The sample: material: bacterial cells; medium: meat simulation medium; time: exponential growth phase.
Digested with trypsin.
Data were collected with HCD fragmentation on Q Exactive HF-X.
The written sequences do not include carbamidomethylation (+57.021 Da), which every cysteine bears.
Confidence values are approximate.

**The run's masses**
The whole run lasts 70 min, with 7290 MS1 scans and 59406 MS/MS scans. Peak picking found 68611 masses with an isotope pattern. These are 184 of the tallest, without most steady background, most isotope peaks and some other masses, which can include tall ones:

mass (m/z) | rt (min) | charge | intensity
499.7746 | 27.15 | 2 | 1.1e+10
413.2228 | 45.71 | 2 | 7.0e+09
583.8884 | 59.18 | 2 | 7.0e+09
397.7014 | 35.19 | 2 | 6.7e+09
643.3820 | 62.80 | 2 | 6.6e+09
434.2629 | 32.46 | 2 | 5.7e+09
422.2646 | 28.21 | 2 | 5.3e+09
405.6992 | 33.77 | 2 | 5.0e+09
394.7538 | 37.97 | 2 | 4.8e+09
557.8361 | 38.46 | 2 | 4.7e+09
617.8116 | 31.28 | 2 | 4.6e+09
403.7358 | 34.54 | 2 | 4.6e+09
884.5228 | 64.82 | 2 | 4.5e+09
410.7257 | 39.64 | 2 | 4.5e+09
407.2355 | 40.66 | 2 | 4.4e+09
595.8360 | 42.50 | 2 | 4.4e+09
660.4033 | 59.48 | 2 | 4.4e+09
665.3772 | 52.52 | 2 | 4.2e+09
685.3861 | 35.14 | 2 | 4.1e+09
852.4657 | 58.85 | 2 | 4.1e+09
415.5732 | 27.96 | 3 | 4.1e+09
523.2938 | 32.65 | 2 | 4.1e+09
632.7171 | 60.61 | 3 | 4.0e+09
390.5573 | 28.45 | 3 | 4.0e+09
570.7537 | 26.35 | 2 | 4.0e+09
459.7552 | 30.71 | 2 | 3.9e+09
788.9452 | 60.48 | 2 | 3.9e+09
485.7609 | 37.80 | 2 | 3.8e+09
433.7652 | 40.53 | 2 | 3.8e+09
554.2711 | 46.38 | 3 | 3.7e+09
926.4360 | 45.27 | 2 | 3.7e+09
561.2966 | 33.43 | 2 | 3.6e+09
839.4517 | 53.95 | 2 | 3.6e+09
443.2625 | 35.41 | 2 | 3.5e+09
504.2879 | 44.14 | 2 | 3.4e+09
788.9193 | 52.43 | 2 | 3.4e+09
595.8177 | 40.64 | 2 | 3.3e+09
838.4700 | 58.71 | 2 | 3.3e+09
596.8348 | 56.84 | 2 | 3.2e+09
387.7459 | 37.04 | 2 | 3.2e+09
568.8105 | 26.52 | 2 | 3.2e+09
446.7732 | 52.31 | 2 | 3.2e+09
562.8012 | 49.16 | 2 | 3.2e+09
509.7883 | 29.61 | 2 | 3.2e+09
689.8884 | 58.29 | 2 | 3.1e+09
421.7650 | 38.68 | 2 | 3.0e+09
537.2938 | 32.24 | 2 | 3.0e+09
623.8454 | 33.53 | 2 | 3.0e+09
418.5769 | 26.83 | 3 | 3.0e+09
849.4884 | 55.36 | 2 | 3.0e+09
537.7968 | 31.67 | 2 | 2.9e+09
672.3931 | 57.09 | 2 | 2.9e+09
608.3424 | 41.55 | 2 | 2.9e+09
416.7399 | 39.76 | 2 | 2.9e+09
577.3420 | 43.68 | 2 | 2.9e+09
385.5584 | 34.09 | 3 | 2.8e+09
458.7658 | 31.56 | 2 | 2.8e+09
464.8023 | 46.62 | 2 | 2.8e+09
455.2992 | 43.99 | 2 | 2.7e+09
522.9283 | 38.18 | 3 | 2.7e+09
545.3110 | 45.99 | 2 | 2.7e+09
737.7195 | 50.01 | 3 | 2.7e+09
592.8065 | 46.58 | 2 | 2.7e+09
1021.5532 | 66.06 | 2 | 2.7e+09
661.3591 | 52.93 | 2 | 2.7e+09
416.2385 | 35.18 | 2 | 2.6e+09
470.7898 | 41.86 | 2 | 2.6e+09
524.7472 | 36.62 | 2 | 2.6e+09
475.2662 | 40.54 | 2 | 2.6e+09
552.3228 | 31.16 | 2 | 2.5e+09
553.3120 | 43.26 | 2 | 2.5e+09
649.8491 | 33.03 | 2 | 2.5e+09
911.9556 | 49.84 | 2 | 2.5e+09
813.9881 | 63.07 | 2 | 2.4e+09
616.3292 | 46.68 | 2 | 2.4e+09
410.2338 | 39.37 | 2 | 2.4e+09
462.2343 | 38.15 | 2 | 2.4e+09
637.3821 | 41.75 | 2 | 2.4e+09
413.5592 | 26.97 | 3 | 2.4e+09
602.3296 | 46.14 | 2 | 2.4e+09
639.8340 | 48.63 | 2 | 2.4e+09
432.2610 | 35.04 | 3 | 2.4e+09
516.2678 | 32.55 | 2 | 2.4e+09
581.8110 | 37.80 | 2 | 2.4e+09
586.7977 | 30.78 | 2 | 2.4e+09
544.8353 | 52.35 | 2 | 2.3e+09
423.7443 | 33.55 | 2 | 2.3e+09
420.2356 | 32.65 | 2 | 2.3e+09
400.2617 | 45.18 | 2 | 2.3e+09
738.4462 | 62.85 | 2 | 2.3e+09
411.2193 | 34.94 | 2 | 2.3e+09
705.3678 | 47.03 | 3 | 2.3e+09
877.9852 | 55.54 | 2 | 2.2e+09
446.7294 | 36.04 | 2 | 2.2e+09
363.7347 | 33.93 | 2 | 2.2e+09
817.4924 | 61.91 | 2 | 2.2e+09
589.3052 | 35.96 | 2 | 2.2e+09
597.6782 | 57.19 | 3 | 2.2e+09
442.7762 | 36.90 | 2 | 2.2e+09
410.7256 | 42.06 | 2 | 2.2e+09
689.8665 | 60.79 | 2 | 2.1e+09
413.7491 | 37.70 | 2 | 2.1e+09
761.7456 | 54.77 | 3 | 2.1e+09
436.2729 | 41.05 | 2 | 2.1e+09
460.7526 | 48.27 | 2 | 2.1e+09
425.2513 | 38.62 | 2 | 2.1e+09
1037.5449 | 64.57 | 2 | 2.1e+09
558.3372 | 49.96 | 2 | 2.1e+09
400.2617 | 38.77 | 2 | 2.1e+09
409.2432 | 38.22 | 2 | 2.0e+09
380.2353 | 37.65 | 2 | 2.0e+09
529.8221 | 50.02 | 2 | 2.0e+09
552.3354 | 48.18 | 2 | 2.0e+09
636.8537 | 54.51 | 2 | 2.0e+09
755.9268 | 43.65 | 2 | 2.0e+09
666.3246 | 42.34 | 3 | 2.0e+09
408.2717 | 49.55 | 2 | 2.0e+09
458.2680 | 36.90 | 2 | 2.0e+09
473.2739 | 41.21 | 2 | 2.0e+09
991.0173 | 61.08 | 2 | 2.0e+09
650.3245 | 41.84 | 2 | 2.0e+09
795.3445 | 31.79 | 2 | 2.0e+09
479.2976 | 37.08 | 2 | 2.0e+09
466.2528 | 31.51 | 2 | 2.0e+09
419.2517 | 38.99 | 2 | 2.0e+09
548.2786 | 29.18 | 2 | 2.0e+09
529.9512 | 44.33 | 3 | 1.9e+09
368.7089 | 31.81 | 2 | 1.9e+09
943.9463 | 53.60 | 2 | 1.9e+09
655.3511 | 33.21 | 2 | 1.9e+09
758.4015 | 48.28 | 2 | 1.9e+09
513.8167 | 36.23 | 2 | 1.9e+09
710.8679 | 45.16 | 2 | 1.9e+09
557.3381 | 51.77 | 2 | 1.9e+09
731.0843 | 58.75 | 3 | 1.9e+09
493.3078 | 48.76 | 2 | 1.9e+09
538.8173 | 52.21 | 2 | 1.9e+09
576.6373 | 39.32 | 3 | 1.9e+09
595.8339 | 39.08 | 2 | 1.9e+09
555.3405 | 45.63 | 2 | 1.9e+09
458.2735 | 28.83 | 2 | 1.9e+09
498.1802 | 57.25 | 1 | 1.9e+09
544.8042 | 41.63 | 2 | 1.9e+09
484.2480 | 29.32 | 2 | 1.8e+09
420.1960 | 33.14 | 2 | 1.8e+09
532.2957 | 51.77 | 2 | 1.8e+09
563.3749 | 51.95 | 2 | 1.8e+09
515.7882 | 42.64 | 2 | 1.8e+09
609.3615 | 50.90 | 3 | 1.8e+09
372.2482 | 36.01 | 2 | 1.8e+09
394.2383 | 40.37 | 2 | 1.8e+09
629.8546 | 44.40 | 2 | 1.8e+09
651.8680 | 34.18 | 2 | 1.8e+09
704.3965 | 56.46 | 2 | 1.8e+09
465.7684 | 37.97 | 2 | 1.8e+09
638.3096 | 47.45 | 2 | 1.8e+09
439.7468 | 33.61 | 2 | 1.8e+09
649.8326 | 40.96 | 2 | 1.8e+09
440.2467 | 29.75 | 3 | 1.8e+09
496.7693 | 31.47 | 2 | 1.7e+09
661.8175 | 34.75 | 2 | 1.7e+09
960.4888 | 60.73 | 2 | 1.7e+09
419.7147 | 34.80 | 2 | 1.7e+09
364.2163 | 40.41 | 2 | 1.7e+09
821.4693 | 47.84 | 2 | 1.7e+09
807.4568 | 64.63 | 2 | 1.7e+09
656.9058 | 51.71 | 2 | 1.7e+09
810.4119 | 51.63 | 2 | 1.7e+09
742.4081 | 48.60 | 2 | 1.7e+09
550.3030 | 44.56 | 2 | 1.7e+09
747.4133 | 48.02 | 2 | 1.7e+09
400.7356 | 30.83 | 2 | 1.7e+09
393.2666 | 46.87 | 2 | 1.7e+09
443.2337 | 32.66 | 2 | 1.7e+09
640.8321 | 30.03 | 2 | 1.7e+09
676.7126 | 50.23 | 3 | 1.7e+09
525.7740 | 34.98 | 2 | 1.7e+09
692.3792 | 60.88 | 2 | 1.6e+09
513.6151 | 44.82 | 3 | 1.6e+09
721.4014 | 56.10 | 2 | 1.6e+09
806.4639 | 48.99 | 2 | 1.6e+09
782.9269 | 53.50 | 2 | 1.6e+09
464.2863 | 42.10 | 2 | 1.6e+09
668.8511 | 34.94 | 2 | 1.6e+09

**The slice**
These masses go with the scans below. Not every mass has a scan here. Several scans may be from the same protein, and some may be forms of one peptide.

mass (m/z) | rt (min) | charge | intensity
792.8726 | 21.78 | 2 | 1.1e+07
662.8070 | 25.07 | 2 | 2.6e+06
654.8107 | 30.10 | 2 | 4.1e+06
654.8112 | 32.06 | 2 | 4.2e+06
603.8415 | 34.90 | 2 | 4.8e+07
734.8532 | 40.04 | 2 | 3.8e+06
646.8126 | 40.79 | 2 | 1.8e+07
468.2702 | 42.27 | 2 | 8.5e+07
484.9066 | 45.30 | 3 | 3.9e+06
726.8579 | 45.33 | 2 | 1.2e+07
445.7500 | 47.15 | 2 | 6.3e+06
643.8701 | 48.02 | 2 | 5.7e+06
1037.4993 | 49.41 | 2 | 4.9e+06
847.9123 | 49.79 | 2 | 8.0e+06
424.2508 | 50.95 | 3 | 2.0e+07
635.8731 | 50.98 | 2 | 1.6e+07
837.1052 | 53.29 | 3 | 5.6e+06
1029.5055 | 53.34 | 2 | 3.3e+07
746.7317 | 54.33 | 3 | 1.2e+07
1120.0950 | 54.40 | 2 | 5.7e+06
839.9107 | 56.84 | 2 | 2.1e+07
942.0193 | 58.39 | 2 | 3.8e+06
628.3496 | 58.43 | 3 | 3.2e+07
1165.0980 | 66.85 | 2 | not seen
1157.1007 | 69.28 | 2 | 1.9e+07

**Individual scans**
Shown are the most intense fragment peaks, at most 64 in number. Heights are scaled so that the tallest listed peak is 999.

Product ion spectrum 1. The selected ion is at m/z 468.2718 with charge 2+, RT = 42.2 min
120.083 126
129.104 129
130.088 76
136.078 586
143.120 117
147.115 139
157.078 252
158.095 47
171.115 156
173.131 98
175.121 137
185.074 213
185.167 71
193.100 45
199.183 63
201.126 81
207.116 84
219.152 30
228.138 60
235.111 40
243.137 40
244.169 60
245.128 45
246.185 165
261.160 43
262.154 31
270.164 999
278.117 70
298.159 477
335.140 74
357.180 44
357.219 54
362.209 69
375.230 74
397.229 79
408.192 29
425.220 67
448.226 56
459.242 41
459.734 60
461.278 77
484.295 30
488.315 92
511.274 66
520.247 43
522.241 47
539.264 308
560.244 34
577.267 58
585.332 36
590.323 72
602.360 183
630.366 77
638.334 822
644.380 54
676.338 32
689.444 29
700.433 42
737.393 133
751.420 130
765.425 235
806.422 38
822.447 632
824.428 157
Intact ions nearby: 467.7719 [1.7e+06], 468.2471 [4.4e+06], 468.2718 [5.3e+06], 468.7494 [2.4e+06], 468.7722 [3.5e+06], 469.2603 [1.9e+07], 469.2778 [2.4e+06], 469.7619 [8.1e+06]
Assigned peaks:
129.10  y1-H2O
130.09  y1-NH3
136.08  immonium Y
143.12  a2
147.12  y1
171.12  b2
246.19  y2
335.14  internal GYN
357.18  internal NLE
357.22  y3-H2O
375.23  y3
448.23  b4
488.32  y4
520.25  internal YNLE
585.33  y5-NH3
602.36  y5
765.43  y6
822.45  y7
Top candidate: LGYNLEVK
Certainty: confident

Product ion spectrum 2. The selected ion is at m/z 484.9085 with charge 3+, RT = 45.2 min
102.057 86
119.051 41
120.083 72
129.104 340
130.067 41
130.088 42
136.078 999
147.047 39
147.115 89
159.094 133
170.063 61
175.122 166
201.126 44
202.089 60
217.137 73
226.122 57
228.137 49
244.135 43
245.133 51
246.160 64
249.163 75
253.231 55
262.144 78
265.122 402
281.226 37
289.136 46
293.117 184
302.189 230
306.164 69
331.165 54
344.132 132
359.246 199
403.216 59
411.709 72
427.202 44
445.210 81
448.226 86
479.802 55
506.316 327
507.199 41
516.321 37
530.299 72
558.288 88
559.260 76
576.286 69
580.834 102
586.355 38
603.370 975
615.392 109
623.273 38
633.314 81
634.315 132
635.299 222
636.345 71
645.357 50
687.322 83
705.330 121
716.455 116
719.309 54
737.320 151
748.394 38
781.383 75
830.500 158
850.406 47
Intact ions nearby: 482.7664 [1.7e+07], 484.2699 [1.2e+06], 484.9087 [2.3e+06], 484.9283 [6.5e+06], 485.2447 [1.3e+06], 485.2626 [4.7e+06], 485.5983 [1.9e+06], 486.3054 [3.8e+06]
Assigned peaks:
102.06  immonium E
129.10  y1-H2O
130.09  y1-NH3
136.08  immonium Y
147.12  y1
159.09  immonium W
244.14  y2-H2O
262.14  y2
344.13  internal PMD
448.23  y3
507.20  internal YPMD
559.26  y4-NH3
576.29  y4
635.30  b5
687.32  y5-H2O
705.33  y5
Top candidate: KYPMDIEQWDK
Certainty: confident

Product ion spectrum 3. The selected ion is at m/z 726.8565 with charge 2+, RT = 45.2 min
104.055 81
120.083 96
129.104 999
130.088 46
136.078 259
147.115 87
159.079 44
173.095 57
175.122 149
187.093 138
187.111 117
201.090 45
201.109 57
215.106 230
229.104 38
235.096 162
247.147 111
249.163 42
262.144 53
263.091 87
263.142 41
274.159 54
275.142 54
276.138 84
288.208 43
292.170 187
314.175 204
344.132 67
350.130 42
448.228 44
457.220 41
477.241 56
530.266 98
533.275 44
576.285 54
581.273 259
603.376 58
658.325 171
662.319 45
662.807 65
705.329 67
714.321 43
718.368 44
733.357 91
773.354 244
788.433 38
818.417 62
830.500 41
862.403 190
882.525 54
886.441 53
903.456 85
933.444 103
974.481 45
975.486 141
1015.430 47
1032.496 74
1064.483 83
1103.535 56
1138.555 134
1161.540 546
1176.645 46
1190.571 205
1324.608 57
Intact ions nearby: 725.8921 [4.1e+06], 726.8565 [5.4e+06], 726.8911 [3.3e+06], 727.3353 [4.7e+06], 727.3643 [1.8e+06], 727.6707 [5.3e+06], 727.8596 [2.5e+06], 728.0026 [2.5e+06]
The same neutral mass as scan 2, in a different charge state and at about the same time. The peaks in common include that scan's y1, y2, y3, y4 and y5.
Assigned peaks:
104.06  immonium M
129.10  y1-H2O
130.09  y1-NH3
136.08  immonium Y
147.12  y1
262.14  y2
274.16  b2-H2O
275.14  b2-NH3
292.17  b2
344.13  internal PMD
448.23  y3
457.22  internal PMDI
576.29  y4
581.27  y9++
662.81  y10++
705.33  y5
714.32  internal PMDIEQ
818.42  y6
933.44  y7
1064.48  y8
1161.54  y9
1324.61  y10
Top candidate: KYPMDIEQWDK
Certainty: confident
Probable second peptide in the scan: MMSAEDEEIELR (2+), giving y1 175.12, b2 263.09, y2 288.21, y7 903.46, y8 1032.50, y9 1103.54, y10 1190.57

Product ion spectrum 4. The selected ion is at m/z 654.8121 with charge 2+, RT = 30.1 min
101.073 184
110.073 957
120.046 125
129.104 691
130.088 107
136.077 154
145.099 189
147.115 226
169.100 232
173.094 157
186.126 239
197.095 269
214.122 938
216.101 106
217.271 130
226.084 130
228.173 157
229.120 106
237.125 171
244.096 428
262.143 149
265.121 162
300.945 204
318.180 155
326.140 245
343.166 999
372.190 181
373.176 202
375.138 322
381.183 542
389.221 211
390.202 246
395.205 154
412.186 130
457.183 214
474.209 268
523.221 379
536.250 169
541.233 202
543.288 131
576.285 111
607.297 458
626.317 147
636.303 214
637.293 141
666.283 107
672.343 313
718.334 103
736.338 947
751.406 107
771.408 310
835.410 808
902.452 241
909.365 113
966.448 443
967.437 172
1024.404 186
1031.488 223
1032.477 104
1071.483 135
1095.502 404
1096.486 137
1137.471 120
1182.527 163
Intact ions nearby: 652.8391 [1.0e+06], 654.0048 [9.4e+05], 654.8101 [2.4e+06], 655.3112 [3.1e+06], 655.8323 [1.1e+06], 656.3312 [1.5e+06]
Assigned peaks:
129.10  y1-H2O
130.09  y1-NH3
147.12  y1
186.13  a2
197.10  b2-NH3
214.12  b2
216.10  internal NE-CO
226.08  internal NE-H2O
229.12  internal VE
244.10  internal NE
318.18  y3
326.14  b3-NH3
343.17  b3
372.19  y4-NH3
375.14  internal NEM
389.22  y4
457.18  b4-NH3
474.21  b4
536.25  y5
607.30  y6
672.34  y7-CH4SO
718.33  y7-H2O
736.34  y7
771.41  y8-CH4SO
835.41  y8
902.45  y9-CH4SO
966.45  y9
1095.50  y10
Top candidate: VNEMVEAM[+15.9949]AGNK
Certainty: confident

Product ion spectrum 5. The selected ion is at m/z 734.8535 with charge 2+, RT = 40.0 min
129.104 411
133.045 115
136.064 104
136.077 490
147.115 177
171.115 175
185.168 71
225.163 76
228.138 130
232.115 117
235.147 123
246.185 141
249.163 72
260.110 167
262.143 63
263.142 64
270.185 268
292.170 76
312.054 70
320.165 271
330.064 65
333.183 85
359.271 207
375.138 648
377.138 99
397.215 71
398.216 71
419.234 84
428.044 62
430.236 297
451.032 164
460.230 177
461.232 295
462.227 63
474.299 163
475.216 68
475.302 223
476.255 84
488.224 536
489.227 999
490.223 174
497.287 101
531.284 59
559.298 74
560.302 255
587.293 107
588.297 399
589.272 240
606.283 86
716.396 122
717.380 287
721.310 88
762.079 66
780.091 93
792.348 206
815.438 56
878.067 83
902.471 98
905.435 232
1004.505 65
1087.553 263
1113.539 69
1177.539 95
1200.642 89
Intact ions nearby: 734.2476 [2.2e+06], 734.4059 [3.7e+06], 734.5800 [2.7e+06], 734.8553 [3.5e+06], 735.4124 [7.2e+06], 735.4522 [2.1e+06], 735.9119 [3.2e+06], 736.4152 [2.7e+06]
Compared with scan 3, the neutral mass is about 15.99 Da heavier. Shared peaks include that scan's b2, y1 and y2. Moved by the same mass, divided by the ion's charge: scan 3's y9 to 1177.54, y9++ to 589.27.
Assigned peaks:
129.10  y1-H2O
136.08  immonium Y
147.12  y1
262.14  y2
292.17  b2
587.29  b5-CH4SO
589.27  y9++
1113.54  y9-CH4SO
1177.54  y9
Top candidate: KYPM[+15.9949]DIEQWDK
Certainty: fairly confident
Probable second peptide in the scan: VAVIGQSGNLTPADK (2+), giving b2 171.12, b3 270.19, y3 333.18, y4 430.24, y5 531.28, y8 815.44, y9 902.47, y11 1087.55, y12 1200.64

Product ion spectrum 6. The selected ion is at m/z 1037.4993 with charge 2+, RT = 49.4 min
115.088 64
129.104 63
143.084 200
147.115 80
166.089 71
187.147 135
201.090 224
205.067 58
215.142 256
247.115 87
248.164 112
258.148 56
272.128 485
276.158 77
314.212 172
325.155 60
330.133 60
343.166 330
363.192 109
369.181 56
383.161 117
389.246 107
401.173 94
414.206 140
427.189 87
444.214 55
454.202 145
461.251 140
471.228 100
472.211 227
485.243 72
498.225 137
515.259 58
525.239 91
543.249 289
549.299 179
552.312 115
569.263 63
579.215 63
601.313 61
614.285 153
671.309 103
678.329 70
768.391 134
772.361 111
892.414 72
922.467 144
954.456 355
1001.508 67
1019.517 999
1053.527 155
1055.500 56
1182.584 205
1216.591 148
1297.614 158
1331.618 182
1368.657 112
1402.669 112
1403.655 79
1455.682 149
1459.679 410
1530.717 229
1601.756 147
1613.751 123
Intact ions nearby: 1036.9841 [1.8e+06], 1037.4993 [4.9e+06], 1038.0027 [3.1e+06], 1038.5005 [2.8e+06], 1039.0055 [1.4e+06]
Assigned peaks:
129.10  y1-H2O
147.12  y1
187.15  a2
215.14  b2
248.16  y2
314.21  b3
363.19  y3
461.25  b4
471.23  internal PPFE
549.30  y5
601.31  b6-H2O
892.41  b9
922.47  y8
1001.51  y9-H2O
1019.52  y9
1055.50  b10
1182.58  y10
1297.61  y11
1368.66  y12
1455.68  y13
1613.75  y15
Top candidate: TLVM[+15.9949]GTSADYPPFESVDTK
Certainty: confident

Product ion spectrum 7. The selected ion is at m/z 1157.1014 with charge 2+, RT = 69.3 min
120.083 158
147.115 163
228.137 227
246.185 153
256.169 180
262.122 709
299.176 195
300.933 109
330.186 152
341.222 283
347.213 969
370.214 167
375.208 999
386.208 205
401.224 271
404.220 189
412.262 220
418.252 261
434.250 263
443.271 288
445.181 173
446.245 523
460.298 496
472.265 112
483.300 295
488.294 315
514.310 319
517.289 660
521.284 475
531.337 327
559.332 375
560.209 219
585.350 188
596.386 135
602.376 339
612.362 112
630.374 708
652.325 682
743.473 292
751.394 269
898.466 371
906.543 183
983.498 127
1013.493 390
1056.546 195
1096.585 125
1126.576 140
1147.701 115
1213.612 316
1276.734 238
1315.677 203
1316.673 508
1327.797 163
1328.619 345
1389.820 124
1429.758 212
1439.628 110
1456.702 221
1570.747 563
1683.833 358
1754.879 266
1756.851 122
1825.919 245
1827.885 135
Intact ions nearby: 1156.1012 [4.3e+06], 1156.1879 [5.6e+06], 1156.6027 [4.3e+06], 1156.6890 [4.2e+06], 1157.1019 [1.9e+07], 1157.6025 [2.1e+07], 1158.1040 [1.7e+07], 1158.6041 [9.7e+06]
Assigned peaks:
120.08  immonium F
147.12  y1
228.14  internal LN
246.19  y2
256.17  internal IAA
262.12  b3
299.18  internal ALN
341.22  internal GGLI
347.21  a4
370.21  internal AALN
375.21  b4
434.25  y4
460.30  a5
488.29  b5
521.28  y5
531.34  a6
559.33  b6
602.38  a7
612.36  b7-H2O
630.37  b7
652.33  y6
751.39  y7
898.47  y8
1013.49  y9
1126.58  y10
1213.61  y11
1456.70  y13
1570.75  y14
1683.83  y15
1754.88  y16
1825.92  y17
Top candidate: FGGLIAALNQDSIDFVMSGMVK
Certainty: confident

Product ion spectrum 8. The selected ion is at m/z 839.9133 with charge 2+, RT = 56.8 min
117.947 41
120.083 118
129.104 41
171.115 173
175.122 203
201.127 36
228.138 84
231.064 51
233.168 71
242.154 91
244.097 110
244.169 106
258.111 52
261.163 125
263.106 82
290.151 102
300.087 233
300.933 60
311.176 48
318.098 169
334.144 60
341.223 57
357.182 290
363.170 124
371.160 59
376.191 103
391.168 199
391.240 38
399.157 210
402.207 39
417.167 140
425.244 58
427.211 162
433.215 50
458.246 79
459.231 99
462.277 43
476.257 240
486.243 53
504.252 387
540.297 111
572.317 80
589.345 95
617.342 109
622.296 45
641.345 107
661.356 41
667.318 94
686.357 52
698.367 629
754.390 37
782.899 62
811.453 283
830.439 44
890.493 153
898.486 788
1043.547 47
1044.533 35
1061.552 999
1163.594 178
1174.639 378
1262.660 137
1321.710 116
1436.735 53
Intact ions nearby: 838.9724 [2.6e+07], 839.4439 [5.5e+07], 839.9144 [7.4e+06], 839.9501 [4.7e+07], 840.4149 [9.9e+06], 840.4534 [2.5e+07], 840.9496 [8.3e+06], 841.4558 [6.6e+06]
Assigned peaks:
120.08  immonium F
129.10  y1-H2O
231.06  b2
244.17  y2
300.09  b3-H2O
318.10  b3
391.24  y3
399.16  b4-H2O
417.17  b4
462.28  y4
890.49  y8
1044.53  y10-H2O
1163.59  y11
1262.66  y12
Top candidate: DDSVVTGDPMSIAFPK
Certainty: confident

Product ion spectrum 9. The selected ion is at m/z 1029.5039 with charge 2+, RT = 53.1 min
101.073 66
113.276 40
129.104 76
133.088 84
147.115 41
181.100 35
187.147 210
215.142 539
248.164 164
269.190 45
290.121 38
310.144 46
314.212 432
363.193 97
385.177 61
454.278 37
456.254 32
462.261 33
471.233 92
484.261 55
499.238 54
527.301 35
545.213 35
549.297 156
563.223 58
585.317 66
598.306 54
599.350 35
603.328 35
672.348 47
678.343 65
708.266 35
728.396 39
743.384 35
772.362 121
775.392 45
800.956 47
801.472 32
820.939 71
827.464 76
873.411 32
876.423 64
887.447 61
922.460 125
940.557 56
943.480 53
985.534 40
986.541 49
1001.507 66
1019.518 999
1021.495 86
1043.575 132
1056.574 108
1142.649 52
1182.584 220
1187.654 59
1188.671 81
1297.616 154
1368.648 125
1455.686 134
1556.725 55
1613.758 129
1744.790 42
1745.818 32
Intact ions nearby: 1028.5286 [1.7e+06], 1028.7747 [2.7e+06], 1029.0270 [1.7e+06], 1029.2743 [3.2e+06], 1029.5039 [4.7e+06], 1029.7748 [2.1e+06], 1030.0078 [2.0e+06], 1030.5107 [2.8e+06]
Compared with scan 6, the neutral mass is about 15.99 Da lighter. Shared peaks include scan 6's y5, y8, y9, y10, y11, y12, y13 and y15. Shifted by that mass: that scan's b9 to 876.42.
Assigned peaks:
129.10  y1-H2O
147.12  y1
187.15  a2
215.14  b2
248.16  y2
290.12  internal MGT
314.21  b3
363.19  y3
462.26  y4
471.23  internal PPFE
484.26  b5-H2O
549.30  y5
585.32  b6-H2O
603.33  b6
672.35  b7-H2O
678.34  y6
743.38  b8-H2O
876.42  b9
922.46  y8
1001.51  y9-H2O
1019.52  y9
1182.58  y10
1297.62  y11
1368.65  y12
1455.69  y13
1556.73  y14
1613.76  y15
1744.79  y16
Top candidate: TLVMGTSADYPPFESVDTK
Certainty: confident

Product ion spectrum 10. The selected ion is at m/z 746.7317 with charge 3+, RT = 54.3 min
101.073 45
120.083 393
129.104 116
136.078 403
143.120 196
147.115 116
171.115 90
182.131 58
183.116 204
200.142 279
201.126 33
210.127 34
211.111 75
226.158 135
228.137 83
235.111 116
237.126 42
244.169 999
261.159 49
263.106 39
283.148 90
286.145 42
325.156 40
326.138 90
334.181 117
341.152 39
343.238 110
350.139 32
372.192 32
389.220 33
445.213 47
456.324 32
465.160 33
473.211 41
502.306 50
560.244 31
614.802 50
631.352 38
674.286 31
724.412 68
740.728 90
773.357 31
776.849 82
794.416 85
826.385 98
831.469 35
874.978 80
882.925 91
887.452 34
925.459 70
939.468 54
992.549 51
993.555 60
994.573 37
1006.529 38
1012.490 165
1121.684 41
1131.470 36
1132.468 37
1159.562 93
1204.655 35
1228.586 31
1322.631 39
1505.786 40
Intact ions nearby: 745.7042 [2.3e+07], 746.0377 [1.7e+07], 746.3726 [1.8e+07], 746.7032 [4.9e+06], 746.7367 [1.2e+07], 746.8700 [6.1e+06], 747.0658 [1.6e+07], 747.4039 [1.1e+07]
Assigned peaks:
101.07  a1
120.08  immonium F
129.10  y1-H2O
136.08  immonium Y
147.12  y1
200.14  a2
210.13  b2-H2O
211.11  b2-NH3
226.16  y2-H2O
228.14  b2
235.11  internal FS
244.17  y2
263.11  internal DF
325.16  b3-H2O
326.14  b3-NH3
343.24  y3
350.14  internal DFS
456.32  y4
473.21  b4-NH3
502.31  y9-NH3++
560.24  b5-NH3
674.29  b6-H2O
724.41  y12++
740.73  precursor-H2O+++
773.36  b7-H2O
776.85  b13-H2O++
826.39  b14-H2O++
874.98  y15++
882.93  b15-H2O++
939.47  b16-H2O++
1121.68  y10
Top candidate: QVDFSDVYYTSHQVILVPK
Certainty: fairly confident
Probable second peptide in the scan: GIYFSMYELQNK (2+), giving b2 171.12, y2 261.16, b3 334.18, y3 389.22, y5 631.35, y6 794.42, y7 925.46, y8 1012.49, y9 1159.56, y10 1322.63

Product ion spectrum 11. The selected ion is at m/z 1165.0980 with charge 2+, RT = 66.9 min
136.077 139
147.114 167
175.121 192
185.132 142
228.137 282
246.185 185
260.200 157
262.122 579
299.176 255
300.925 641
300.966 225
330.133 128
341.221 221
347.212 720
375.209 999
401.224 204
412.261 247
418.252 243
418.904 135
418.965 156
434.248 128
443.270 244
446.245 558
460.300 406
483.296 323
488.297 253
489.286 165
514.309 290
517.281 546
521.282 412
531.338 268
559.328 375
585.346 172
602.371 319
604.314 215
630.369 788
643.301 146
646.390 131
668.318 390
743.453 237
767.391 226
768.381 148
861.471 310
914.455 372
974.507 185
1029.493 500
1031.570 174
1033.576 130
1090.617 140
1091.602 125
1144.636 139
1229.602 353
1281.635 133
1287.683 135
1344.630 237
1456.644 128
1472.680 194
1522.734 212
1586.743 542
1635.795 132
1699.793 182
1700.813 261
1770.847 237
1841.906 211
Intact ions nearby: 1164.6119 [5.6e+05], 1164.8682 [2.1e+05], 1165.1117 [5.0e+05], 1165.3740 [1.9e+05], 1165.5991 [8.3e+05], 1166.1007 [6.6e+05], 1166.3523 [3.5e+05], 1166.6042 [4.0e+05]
Compared with scan 7, the neutral mass is about 15.99 Da heavier. Recurring here: scan 7's b4, b5, b6, b7, y1, y2, y4 and y5. Moved by the same mass: scan 7's y6 to 668.32, y7 to 767.39, y8 to 914.46, y9 to 1029.49, y11 to 1229.60.
Assigned peaks:
147.11  y1
185.13  internal IA
228.14  internal LN
246.19  y2
262.12  b3
299.18  internal ALN
341.22  internal GGLI
347.21  a4
375.21  b4
434.25  y4
460.30  a5
488.30  b5
521.28  y5
531.34  a6
559.33  b6
602.37  a7
630.37  b7
668.32  y6
743.45  b8
767.39  y7
914.46  y8
1029.49  y9
1229.60  y11
1344.63  y12
1472.68  y13
1522.73  y14-CH4SO
1586.74  y14
1699.79  y15
1770.85  y16
1841.91  y17
Top candidate: FGGLIAALNQDSIDFVM[+15.9949]SGMVK
Certainty: confident

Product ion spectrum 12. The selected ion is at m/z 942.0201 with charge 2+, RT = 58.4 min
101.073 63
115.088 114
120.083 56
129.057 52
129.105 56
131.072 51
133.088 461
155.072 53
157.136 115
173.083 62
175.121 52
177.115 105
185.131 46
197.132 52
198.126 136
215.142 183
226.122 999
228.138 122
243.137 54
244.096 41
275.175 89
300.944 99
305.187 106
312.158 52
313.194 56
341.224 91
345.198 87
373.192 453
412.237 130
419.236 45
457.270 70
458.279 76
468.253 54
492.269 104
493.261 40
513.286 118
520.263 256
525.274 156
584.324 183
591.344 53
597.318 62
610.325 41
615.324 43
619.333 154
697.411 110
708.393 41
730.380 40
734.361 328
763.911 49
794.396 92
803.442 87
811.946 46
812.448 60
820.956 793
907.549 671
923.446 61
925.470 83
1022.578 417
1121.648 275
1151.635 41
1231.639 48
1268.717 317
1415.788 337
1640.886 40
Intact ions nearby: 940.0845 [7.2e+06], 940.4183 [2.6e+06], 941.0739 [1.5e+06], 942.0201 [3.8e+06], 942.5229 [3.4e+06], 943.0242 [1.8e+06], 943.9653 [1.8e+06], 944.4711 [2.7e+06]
Assigned peaks:
101.07  immonium Q
120.08  immonium F
129.11  y1-H2O
157.14  internal IA-CO
185.13  internal IA
198.13  internal PQ-CO
215.14  a2
226.12  internal PQ
243.14  b2
275.18  y3
312.16  internal VDP
373.19  internal PQF
412.24  y4
468.25  b4
513.29  y5
520.26  internal PQFF
584.32  y6
597.32  b5-H2O
615.32  b5
619.33  internal PQFFV
697.41  y7
708.39  y13++
734.36  internal PQFFVD
763.91  y14-NH3++
811.95  y15-H2O++
812.45  y15-NH3++
820.96  y15++
907.55  y9
1022.58  y10
1121.65  y11
1268.72  y12
1415.79  y13
Top candidate: EIPQFFVDPIIATHAGK
Certainty: confident

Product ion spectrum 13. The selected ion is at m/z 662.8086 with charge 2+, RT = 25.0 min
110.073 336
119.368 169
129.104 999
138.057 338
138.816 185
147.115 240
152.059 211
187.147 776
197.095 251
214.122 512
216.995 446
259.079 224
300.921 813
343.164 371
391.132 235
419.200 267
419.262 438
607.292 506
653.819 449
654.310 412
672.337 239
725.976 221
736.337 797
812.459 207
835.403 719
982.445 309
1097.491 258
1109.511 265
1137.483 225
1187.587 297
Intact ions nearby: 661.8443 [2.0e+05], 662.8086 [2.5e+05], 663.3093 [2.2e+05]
Compared with scan 4, the neutral mass is about 15.99 Da heavier. The peaks in common include scan 4's b2, b3, y1, y6, y7 and y8. Moved by the same mass: scan 4's y9 to 982.45.
Assigned peaks:
129.10  y1-H2O
147.12  y1
197.10  b2-NH3
214.12  b2
343.16  b3
391.13  internal NEM[+15.9949]
607.29  y6
672.34  y7-CH4SO
736.34  y7
835.40  y8
982.45  y9
Top candidate: VNEM[+15.9949]VEAM[+15.9949]AGNK
Certainty: confident

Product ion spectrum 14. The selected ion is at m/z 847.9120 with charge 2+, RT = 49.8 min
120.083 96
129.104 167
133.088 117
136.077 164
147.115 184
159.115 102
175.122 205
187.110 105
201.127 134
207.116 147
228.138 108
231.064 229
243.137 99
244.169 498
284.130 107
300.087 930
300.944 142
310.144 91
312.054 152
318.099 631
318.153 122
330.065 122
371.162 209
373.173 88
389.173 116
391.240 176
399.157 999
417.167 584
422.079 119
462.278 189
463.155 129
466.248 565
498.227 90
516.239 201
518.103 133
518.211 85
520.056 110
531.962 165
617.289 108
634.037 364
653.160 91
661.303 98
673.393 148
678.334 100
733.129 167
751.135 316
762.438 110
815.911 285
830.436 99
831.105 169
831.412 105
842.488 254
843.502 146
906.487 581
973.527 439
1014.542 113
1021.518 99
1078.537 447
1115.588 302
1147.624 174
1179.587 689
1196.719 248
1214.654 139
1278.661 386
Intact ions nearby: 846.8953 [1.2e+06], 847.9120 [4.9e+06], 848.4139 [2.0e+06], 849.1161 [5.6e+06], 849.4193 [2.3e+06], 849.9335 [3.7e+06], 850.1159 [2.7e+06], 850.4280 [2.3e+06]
Compared with scan 8, the neutral mass is about 16.00 Da heavier. Shared peaks include that scan's b2, b3, b4, y2, y3 and y4. Moved by the same mass: scan 8's y8 to 906.49, y11 to 1179.59, y12 to 1278.66.
Assigned peaks:
120.08  immonium F
129.10  y1-H2O
147.12  y1
159.12  internal SV-CO
187.11  internal SV
201.13  internal VT
231.06  b2
244.17  y2
300.09  b3-H2O
318.10  b3
371.16  internal TGDP
389.17  a4
391.24  y3
399.16  b4-H2O
417.17  b4
462.28  y4
498.23  b5-H2O
516.24  b5
617.29  b6
815.91  precursor-CH4SO++
842.49  y8-CH4SO
906.49  y8
1014.54  y10-CH4SO
1021.52  y9
1078.54  y10
1115.59  y11-CH4SO
1179.59  y11
1214.65  y12-CH4SO
1278.66  y12
Top candidate: DDSVVTGDPM[+15.9949]SIAFPK
Certainty: confident

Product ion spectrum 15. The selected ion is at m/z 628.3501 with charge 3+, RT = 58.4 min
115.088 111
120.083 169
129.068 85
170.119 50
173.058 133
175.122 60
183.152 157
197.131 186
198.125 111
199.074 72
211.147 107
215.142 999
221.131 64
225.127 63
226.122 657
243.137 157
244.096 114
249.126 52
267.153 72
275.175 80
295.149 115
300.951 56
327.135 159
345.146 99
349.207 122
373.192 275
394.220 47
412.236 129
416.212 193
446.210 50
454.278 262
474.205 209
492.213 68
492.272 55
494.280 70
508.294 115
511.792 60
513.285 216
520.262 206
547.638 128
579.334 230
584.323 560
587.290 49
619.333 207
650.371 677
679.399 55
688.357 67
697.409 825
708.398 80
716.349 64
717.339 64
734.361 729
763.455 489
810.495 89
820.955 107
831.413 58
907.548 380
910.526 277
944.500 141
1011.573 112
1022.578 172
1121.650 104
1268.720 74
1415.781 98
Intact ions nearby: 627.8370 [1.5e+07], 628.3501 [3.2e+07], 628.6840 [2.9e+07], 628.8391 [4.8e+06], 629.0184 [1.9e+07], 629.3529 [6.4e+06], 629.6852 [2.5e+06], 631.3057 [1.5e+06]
The same neutral mass as scan 12, at another charge and at about the same time. Shared peaks include scan 12's y7, y9, y10, y11, y12, y13, y13++ and y15++.
Assigned peaks:
120.08  immonium F
129.07  internal AG
183.15  internal IP-CO
198.13  internal PQ-CO
211.15  internal IP
215.14  a2
225.13  b2-H2O
226.12  internal PQ
243.14  b2
267.15  internal FF-CO
275.18  y3
295.15  internal FF
349.21  y7++
373.19  internal PQF
394.22  internal FFV
412.24  y4
454.28  y9++
511.79  y10++
513.29  y5
520.26  internal PQFF
547.64  y15+++
584.32  y6
619.33  internal PQFFV
679.40  y7-H2O
697.41  y7
708.40  y13++
734.36  internal PQFFVD
810.50  y8
820.96  y15++
907.55  y9
1022.58  y10
1121.65  y11
1268.72  y12
1415.78  y13
Top candidate: EIPQFFVDPIIATHAGK
Certainty: confident

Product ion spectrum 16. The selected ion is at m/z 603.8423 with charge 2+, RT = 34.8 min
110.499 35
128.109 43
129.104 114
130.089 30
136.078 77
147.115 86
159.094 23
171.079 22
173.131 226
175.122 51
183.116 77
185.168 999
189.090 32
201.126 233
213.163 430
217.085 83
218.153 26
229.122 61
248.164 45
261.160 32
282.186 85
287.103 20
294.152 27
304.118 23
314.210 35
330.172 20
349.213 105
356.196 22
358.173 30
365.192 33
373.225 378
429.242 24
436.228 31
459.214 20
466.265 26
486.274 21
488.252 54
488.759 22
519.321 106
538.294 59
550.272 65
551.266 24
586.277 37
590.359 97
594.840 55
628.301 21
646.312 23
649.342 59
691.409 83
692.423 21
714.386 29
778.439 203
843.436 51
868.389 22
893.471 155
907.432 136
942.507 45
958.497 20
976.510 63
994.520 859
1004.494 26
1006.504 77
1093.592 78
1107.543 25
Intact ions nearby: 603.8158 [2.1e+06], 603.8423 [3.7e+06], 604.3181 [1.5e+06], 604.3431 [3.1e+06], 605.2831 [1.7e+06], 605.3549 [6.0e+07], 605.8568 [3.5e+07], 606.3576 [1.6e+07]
Assigned peaks:
129.10  y1-H2O
130.09  y1-NH3
147.12  y1
171.08  internal ST-H2O
185.17  a2
189.09  internal ST
213.16  b2
217.09  internal TD
248.16  y2
304.12  internal TDS
314.21  b3
349.21  y3
429.24  b4
488.76  y10-H2O++
519.32  y5
538.29  y11-H2O++
590.36  y6
594.84  precursor-H2O++
691.41  y7
778.44  y8
893.47  y9
976.51  y10-H2O
994.52  y10
1093.59  y11
Top candidate: IVTDSTAGLTTK
Certainty: confident
Probable second peptide in the scan: VTVEEVNAAM[+15.9949]K (2+), giving b2 201.13, y2 294.15, y3 365.19, y4 436.23, y5 550.27, y6 649.34, y8 907.43, y9 1006.50

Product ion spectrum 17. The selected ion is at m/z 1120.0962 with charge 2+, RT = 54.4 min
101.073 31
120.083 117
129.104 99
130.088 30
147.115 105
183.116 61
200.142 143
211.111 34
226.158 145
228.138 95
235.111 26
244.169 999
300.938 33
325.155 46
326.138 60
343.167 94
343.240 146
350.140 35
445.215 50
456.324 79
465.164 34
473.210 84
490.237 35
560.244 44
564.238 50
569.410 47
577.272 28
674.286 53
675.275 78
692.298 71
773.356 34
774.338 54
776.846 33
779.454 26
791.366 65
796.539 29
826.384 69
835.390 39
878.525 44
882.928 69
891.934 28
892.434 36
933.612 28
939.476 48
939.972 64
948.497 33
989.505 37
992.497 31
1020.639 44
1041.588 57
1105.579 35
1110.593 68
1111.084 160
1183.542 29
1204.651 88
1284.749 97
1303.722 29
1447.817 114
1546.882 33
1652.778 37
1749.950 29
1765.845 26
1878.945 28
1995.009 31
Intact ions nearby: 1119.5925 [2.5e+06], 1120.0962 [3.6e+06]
Assigned peaks:
101.07  a1
120.08  immonium F
129.10  y1-H2O
130.09  y1-NH3
147.12  y1
200.14  a2
211.11  b2-NH3
226.16  y2-H2O
228.14  b2
235.11  internal FS
244.17  y2
325.16  b3-H2O
326.14  b3-NH3
343.17  b3
343.24  y3
350.14  internal DFS
456.32  y4
473.21  b4-NH3
490.24  b4
560.24  b5-NH3
569.41  y5
577.27  b5
674.29  b6-H2O
675.28  b6-NH3
692.30  b6
773.36  b7-H2O
774.34  b7-NH3
776.85  b13-H2O++
791.37  b7
796.54  y7
826.38  b14-H2O++
835.39  b14++
882.93  b15-H2O++
891.93  b15++
892.43  b15++ M+1
939.48  b16-H2O++
939.97  b16-NH3++
989.51  b17-NH3++
1020.64  y9
1110.59  precursor-H2O++
1111.08  precursor-NH3++
1284.75  y11
1447.82  y12
1546.88  y13
1765.85  b15-NH3
1995.01  b17
Top candidate: QVDFSDVYYTSHQVILVPK isolated at M+1
Certainty: confident

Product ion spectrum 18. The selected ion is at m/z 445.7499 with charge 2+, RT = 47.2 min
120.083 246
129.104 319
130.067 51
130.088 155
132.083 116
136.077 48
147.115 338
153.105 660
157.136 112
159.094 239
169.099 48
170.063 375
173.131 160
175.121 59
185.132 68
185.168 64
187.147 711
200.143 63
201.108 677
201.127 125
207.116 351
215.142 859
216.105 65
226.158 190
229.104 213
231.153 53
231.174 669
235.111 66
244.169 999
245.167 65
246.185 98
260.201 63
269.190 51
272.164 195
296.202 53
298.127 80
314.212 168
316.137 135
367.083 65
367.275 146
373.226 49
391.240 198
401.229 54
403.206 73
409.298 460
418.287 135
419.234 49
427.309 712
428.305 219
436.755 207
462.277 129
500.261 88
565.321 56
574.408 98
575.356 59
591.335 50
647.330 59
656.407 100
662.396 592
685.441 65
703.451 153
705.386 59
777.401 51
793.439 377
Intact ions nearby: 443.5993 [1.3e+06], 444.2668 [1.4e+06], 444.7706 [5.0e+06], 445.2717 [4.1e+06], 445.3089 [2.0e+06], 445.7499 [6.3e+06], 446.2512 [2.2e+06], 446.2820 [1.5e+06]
Compared with scan 8, this peptide measures about 788.33 Da lighter. The peaks in common include scan 8's y2, y3 and y4.
Assigned peaks:
120.08  immonium F
129.10  y1-H2O
130.09  y1-NH3
147.12  y1
201.11  a2
226.16  y2-H2O
229.10  b2
244.17  y2
272.16  internal SIA
298.13  b3-H2O
316.14  b3
373.23  y3-H2O
391.24  y3
403.21  internal MSIA
419.23  internal SIAF
462.28  y4
500.26  b5
647.33  b6
662.40  y6
793.44  y7
Top candidate: PMSIAFPK
Certainty: confident

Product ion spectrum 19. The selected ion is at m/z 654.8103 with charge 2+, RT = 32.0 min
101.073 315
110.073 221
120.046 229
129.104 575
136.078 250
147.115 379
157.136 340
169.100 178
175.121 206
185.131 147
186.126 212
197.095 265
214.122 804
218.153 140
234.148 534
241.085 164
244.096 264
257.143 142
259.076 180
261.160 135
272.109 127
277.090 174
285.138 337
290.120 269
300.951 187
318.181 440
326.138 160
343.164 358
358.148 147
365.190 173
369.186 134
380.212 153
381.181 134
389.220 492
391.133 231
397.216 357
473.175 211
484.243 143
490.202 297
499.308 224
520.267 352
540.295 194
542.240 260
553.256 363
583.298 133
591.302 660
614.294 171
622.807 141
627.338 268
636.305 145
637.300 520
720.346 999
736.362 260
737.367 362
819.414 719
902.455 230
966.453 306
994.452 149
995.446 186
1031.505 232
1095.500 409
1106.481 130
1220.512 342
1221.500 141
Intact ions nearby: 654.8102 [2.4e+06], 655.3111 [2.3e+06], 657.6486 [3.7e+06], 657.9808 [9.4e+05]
The same precursor as scan 4, but 2 min later. A modification may sit on another residue here, which would move the fragments between the two sites. Recurring here: that scan's b2, b3, y1, y3, y4, y9 and y10.
Assigned peaks:
129.10  y1-H2O
147.12  y1
186.13  a2
197.10  b2-NH3
214.12  b2
261.16  y2
318.18  y3
326.14  b3-NH3
343.16  b3
389.22  y4
391.13  internal NEM[+15.9949]
473.18  b4-NH3
490.20  b4
520.27  y5
591.30  y6
622.81  precursor-CH4SO++
720.35  y7
819.41  y8
902.46  y9-CH4SO
966.45  y9
1031.51  y10-CH4SO
1095.50  y10
Top candidate: VNEM[+15.9949]VEAMAGNK
Certainty: confident

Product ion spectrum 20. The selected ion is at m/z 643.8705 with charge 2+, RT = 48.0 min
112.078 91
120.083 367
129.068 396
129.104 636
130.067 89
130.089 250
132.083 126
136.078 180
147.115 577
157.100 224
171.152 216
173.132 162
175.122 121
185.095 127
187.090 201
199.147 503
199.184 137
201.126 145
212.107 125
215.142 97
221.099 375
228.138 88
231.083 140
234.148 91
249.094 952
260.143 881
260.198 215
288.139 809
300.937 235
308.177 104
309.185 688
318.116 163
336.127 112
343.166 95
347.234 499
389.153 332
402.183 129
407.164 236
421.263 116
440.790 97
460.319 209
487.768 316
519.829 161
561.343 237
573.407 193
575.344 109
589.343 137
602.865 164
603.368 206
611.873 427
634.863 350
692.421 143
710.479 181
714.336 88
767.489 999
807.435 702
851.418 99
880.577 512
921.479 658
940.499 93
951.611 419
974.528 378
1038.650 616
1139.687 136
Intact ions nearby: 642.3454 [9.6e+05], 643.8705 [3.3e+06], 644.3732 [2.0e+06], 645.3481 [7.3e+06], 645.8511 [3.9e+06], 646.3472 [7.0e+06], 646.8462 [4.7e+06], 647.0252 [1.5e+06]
Assigned peaks:
129.10  y1-H2O
130.09  y1-NH3
147.12  y1
173.13  internal LS-CO
185.10  b2-CH4SO
201.13  internal LS
221.10  a2
231.08  b2-H2O
249.09  b2
260.20  y2
308.18  internal IGH
318.12  b3-H2O
336.13  b3
343.17  b4-CH4SO
347.23  y3
389.15  b4-H2O
407.16  b4
421.26  internal IGHL
440.79  y8++
460.32  y4
519.83  y10++
561.34  y11-H2O++
573.41  y5
611.87  precursor-CH4SO++
634.86  precursor-H2O++
710.48  y6
714.34  b7
767.49  y7
880.58  y8
940.50  b9
951.61  y9
1038.65  y10
1139.69  y11
Top candidate: M[+15.9949]TSAIGHLLSIK
Certainty: confident

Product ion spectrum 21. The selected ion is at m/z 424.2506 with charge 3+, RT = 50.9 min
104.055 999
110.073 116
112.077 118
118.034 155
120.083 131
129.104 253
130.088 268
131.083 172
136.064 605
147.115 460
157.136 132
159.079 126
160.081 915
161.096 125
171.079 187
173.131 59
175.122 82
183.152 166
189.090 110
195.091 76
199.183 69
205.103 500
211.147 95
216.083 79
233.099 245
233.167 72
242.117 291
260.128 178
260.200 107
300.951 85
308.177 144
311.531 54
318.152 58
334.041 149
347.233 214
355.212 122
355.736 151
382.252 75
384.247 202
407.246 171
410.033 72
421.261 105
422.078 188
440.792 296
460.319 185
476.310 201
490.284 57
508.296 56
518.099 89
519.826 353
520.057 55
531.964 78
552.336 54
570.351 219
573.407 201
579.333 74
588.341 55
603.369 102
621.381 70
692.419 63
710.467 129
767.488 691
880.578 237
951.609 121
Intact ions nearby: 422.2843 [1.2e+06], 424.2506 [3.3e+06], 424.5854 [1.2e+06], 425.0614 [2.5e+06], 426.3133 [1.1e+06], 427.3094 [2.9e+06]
Compared with scan 20, the neutral mass is about 16.00 Da lighter. Shared peaks include that scan's y4, y5, y6, y7, y8, y8++, y9 and y10++. Shifted by that mass: scan 20's b2 to 233.10.
Assigned peaks:
104.06  immonium M
110.07  immonium H
129.10  y1-H2O
130.09  y1-NH3
131.08  internal SA-CO
147.12  y1
159.08  internal SA
161.10  internal TS-CO
171.08  internal TS-H2O
189.09  internal TS
195.09  internal GH
205.10  a2
233.10  b2
242.12  internal TSA-H2O
260.13  internal TSA
260.20  y2
308.18  internal IGH
347.23  y3
355.74  y6++
384.25  y7++
421.26  internal IGHL
440.79  y8++
460.32  y4
476.31  y9++
519.83  y10++
570.35  y11++
573.41  y5
710.47  y6
767.49  y7
880.58  y8
951.61  y9
Top candidate: MTSAIGHLLSIK
Certainty: confident

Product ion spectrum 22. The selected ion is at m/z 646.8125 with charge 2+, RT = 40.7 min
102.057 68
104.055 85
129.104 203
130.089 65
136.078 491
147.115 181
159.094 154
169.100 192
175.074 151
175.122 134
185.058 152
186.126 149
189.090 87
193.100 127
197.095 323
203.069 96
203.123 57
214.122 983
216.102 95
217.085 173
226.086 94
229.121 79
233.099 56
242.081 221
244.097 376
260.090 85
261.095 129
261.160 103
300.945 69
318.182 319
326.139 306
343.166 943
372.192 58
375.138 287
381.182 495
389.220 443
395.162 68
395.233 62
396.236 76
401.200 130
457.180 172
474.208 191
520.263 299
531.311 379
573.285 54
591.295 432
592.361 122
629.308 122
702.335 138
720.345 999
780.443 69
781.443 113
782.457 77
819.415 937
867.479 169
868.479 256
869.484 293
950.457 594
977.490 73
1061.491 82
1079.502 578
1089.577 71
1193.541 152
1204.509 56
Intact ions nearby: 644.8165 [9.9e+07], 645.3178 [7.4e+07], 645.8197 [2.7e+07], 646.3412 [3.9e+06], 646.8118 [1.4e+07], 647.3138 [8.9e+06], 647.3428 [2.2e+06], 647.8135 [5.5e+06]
Relative to scan 19, this peptide measures about 16.00 Da lighter. Shared peaks include scan 19's y1, y2, y3, y4, y5, y6, y7 and y8. Shifted by that mass: that scan's b4 to 474.21, y9 to 950.46, y10 to 1079.50.
Assigned peaks:
102.06  immonium E
104.06  immonium M
129.10  y1-H2O
130.09  y1-NH3
147.12  y1
186.13  a2
197.10  b2-NH3
214.12  b2
216.10  internal NE-CO
226.09  internal NE-H2O
229.12  internal VE
233.10  internal EM-CO
244.10  internal NE
261.10  internal EM
261.16  y2
318.18  y3
326.14  b3-NH3
343.17  b3
372.19  y4-NH3
375.14  internal NEM
389.22  y4
457.18  b4-NH3
474.21  b4
520.26  y5
591.30  y6
702.34  y7-H2O
720.35  y7
819.42  y8
950.46  y9
1061.49  y10-H2O
1079.50  y10
1193.54  y11
Top candidate: VNEMVEAMAGNK
Certainty: confident

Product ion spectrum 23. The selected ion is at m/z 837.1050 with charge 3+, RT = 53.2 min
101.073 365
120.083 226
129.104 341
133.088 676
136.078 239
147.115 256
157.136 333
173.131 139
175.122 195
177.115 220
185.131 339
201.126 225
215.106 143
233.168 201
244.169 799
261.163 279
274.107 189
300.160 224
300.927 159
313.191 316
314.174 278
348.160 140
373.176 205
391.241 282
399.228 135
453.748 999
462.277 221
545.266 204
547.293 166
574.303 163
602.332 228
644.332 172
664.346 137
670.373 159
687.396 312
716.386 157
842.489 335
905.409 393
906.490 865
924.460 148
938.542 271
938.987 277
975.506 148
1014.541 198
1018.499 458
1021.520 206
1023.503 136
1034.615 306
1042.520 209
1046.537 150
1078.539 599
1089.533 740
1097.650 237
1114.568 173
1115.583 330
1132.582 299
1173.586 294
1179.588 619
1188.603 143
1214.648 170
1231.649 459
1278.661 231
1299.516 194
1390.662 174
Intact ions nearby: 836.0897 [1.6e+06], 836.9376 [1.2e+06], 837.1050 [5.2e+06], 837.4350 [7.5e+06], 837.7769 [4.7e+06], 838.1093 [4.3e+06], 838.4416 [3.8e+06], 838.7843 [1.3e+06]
Relative to scan 14, the neutral mass is about 814.48 Da heavier. Shared peaks include that scan's y2, y3, y4, y8, y9, y10, y11 and y12. Shifted by that mass: scan 14's b3 to 1132.58 (b10 here), b4 to 1231.65 (b11 here).
Assigned peaks:
101.07  immonium Q
120.08  immonium F
129.10  y1-H2O
147.12  y1
157.14  a2
173.13  internal VT-CO
185.13  b2
201.13  internal VT
244.17  y2
274.11  internal TGD
313.19  b3
373.18  internal VTGD
391.24  y3
453.75  y8++
462.28  y4
574.30  b5
670.37  b6-NH3
687.40  b6
716.39  b13++
842.49  y8-CH4SO
906.49  y8
924.46  b17++
1014.54  y10-CH4SO
1021.52  y9
1078.54  y10
1114.57  b10-H2O
1115.58  y11-CH4SO
1132.58  b10
1173.59  b22-NH3++
1179.59  y11
1231.65  b11
1278.66  y12
Top candidate: LAQFNIKDDSVVTGDPM[+15.9949]SIAFPK
Certainty: confident

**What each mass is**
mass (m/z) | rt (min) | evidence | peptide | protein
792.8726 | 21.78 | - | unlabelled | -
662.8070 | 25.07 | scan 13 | VNEM[+15.9949]VEAM[+15.9949]AGNK | ABC transporter substrate-binding protein (A0A291KJL6)
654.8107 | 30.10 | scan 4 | VNEMVEAM[+15.9949]AGNK | ABC transporter substrate-binding protein (A0A291KJL6)
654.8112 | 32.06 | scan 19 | VNEM[+15.9949]VEAMAGNK | ABC transporter substrate-binding protein (A0A291KJL6)
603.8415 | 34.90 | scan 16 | IVTDSTAGLTTK | DegV family protein (A0A1D2KZS7)
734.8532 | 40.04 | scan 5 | KYPM[+15.9949]DIEQWDK | ABC transporter substrate-binding protein (A0A291KJL6)
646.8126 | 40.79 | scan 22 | VNEMVEAMAGNK | ABC transporter substrate-binding protein (A0A291KJL6)
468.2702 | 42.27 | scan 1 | LGYNLEVK | ABC transporter substrate-binding protein (A0A291KJL6)
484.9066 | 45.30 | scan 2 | KYPMDIEQWDK | ABC transporter substrate-binding protein (A0A291KJL6)
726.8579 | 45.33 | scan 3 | KYPMDIEQWDK | ABC transporter substrate-binding protein (A0A291KJL6)
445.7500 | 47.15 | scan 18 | PMSIAFPK | ABC transporter substrate-binding protein (A0A291KJL6)
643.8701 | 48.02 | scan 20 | M[+15.9949]TSAIGHLLSIK | DegV family protein (A0A1D2KZS7)
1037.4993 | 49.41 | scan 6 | TLVM[+15.9949]GTSADYPPFESVDTK | ABC transporter substrate-binding protein (A0A291KJL6)
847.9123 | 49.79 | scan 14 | DDSVVTGDPM[+15.9949]SIAFPK | ABC transporter substrate-binding protein (A0A291KJL6)
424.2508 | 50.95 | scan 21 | MTSAIGHLLSIK | DegV family protein (A0A1D2KZS7)
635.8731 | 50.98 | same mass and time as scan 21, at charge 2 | MTSAIGHLLSIK | DegV family protein (A0A1D2KZS7)
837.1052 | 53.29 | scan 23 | LAQFNIKDDSVVTGDPM[+15.9949]SIAFPK | ABC transporter substrate-binding protein (A0A291KJL6)
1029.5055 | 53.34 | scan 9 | TLVMGTSADYPPFESVDTK | ABC transporter substrate-binding protein (A0A291KJL6)
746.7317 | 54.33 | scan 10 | QVDFSDVYYTSHQVILVPK | ABC transporter substrate-binding protein (A0A291KJL6)
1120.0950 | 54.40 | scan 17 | QVDFSDVYYTSHQVILVPK isolated at M+1 | ABC transporter substrate-binding protein (A0A291KJL6)
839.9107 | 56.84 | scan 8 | DDSVVTGDPMSIAFPK | ABC transporter substrate-binding protein (A0A291KJL6)
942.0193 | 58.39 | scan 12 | EIPQFFVDPIIATHAGK | DegV family protein (A0A1D2KZS7)
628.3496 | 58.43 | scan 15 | EIPQFFVDPIIATHAGK | DegV family protein (A0A1D2KZS7)
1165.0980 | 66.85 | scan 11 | FGGLIAALNQDSIDFVM[+15.9949]SGMVK | ABC transporter substrate-binding protein (A0A291KJL6)
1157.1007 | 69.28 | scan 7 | FGGLIAALNQDSIDFVMSGMVK | ABC transporter substrate-binding protein (A0A291KJL6)

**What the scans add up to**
- Scans 1, 2, 3, 4, 5, 6, 7, 8, 9, 10, 11, 13, 14, 17, 18, 19, 22 and 23: 9 peptides of ABC transporter substrate-binding protein (CNY62_03430, A0A291KJL6). These scans cover residues 38-56, 75-82, 86-107, 114-132, 165-187 and 208-230 of its 264 residues.
- Scans 12, 15, 16, 20 and 21: 3 peptides of DegV family protein (CNY62_10915, A0A1D2KZS7). These scans cover residues 6-17, 175-186 and 253-269 of its 279 residues.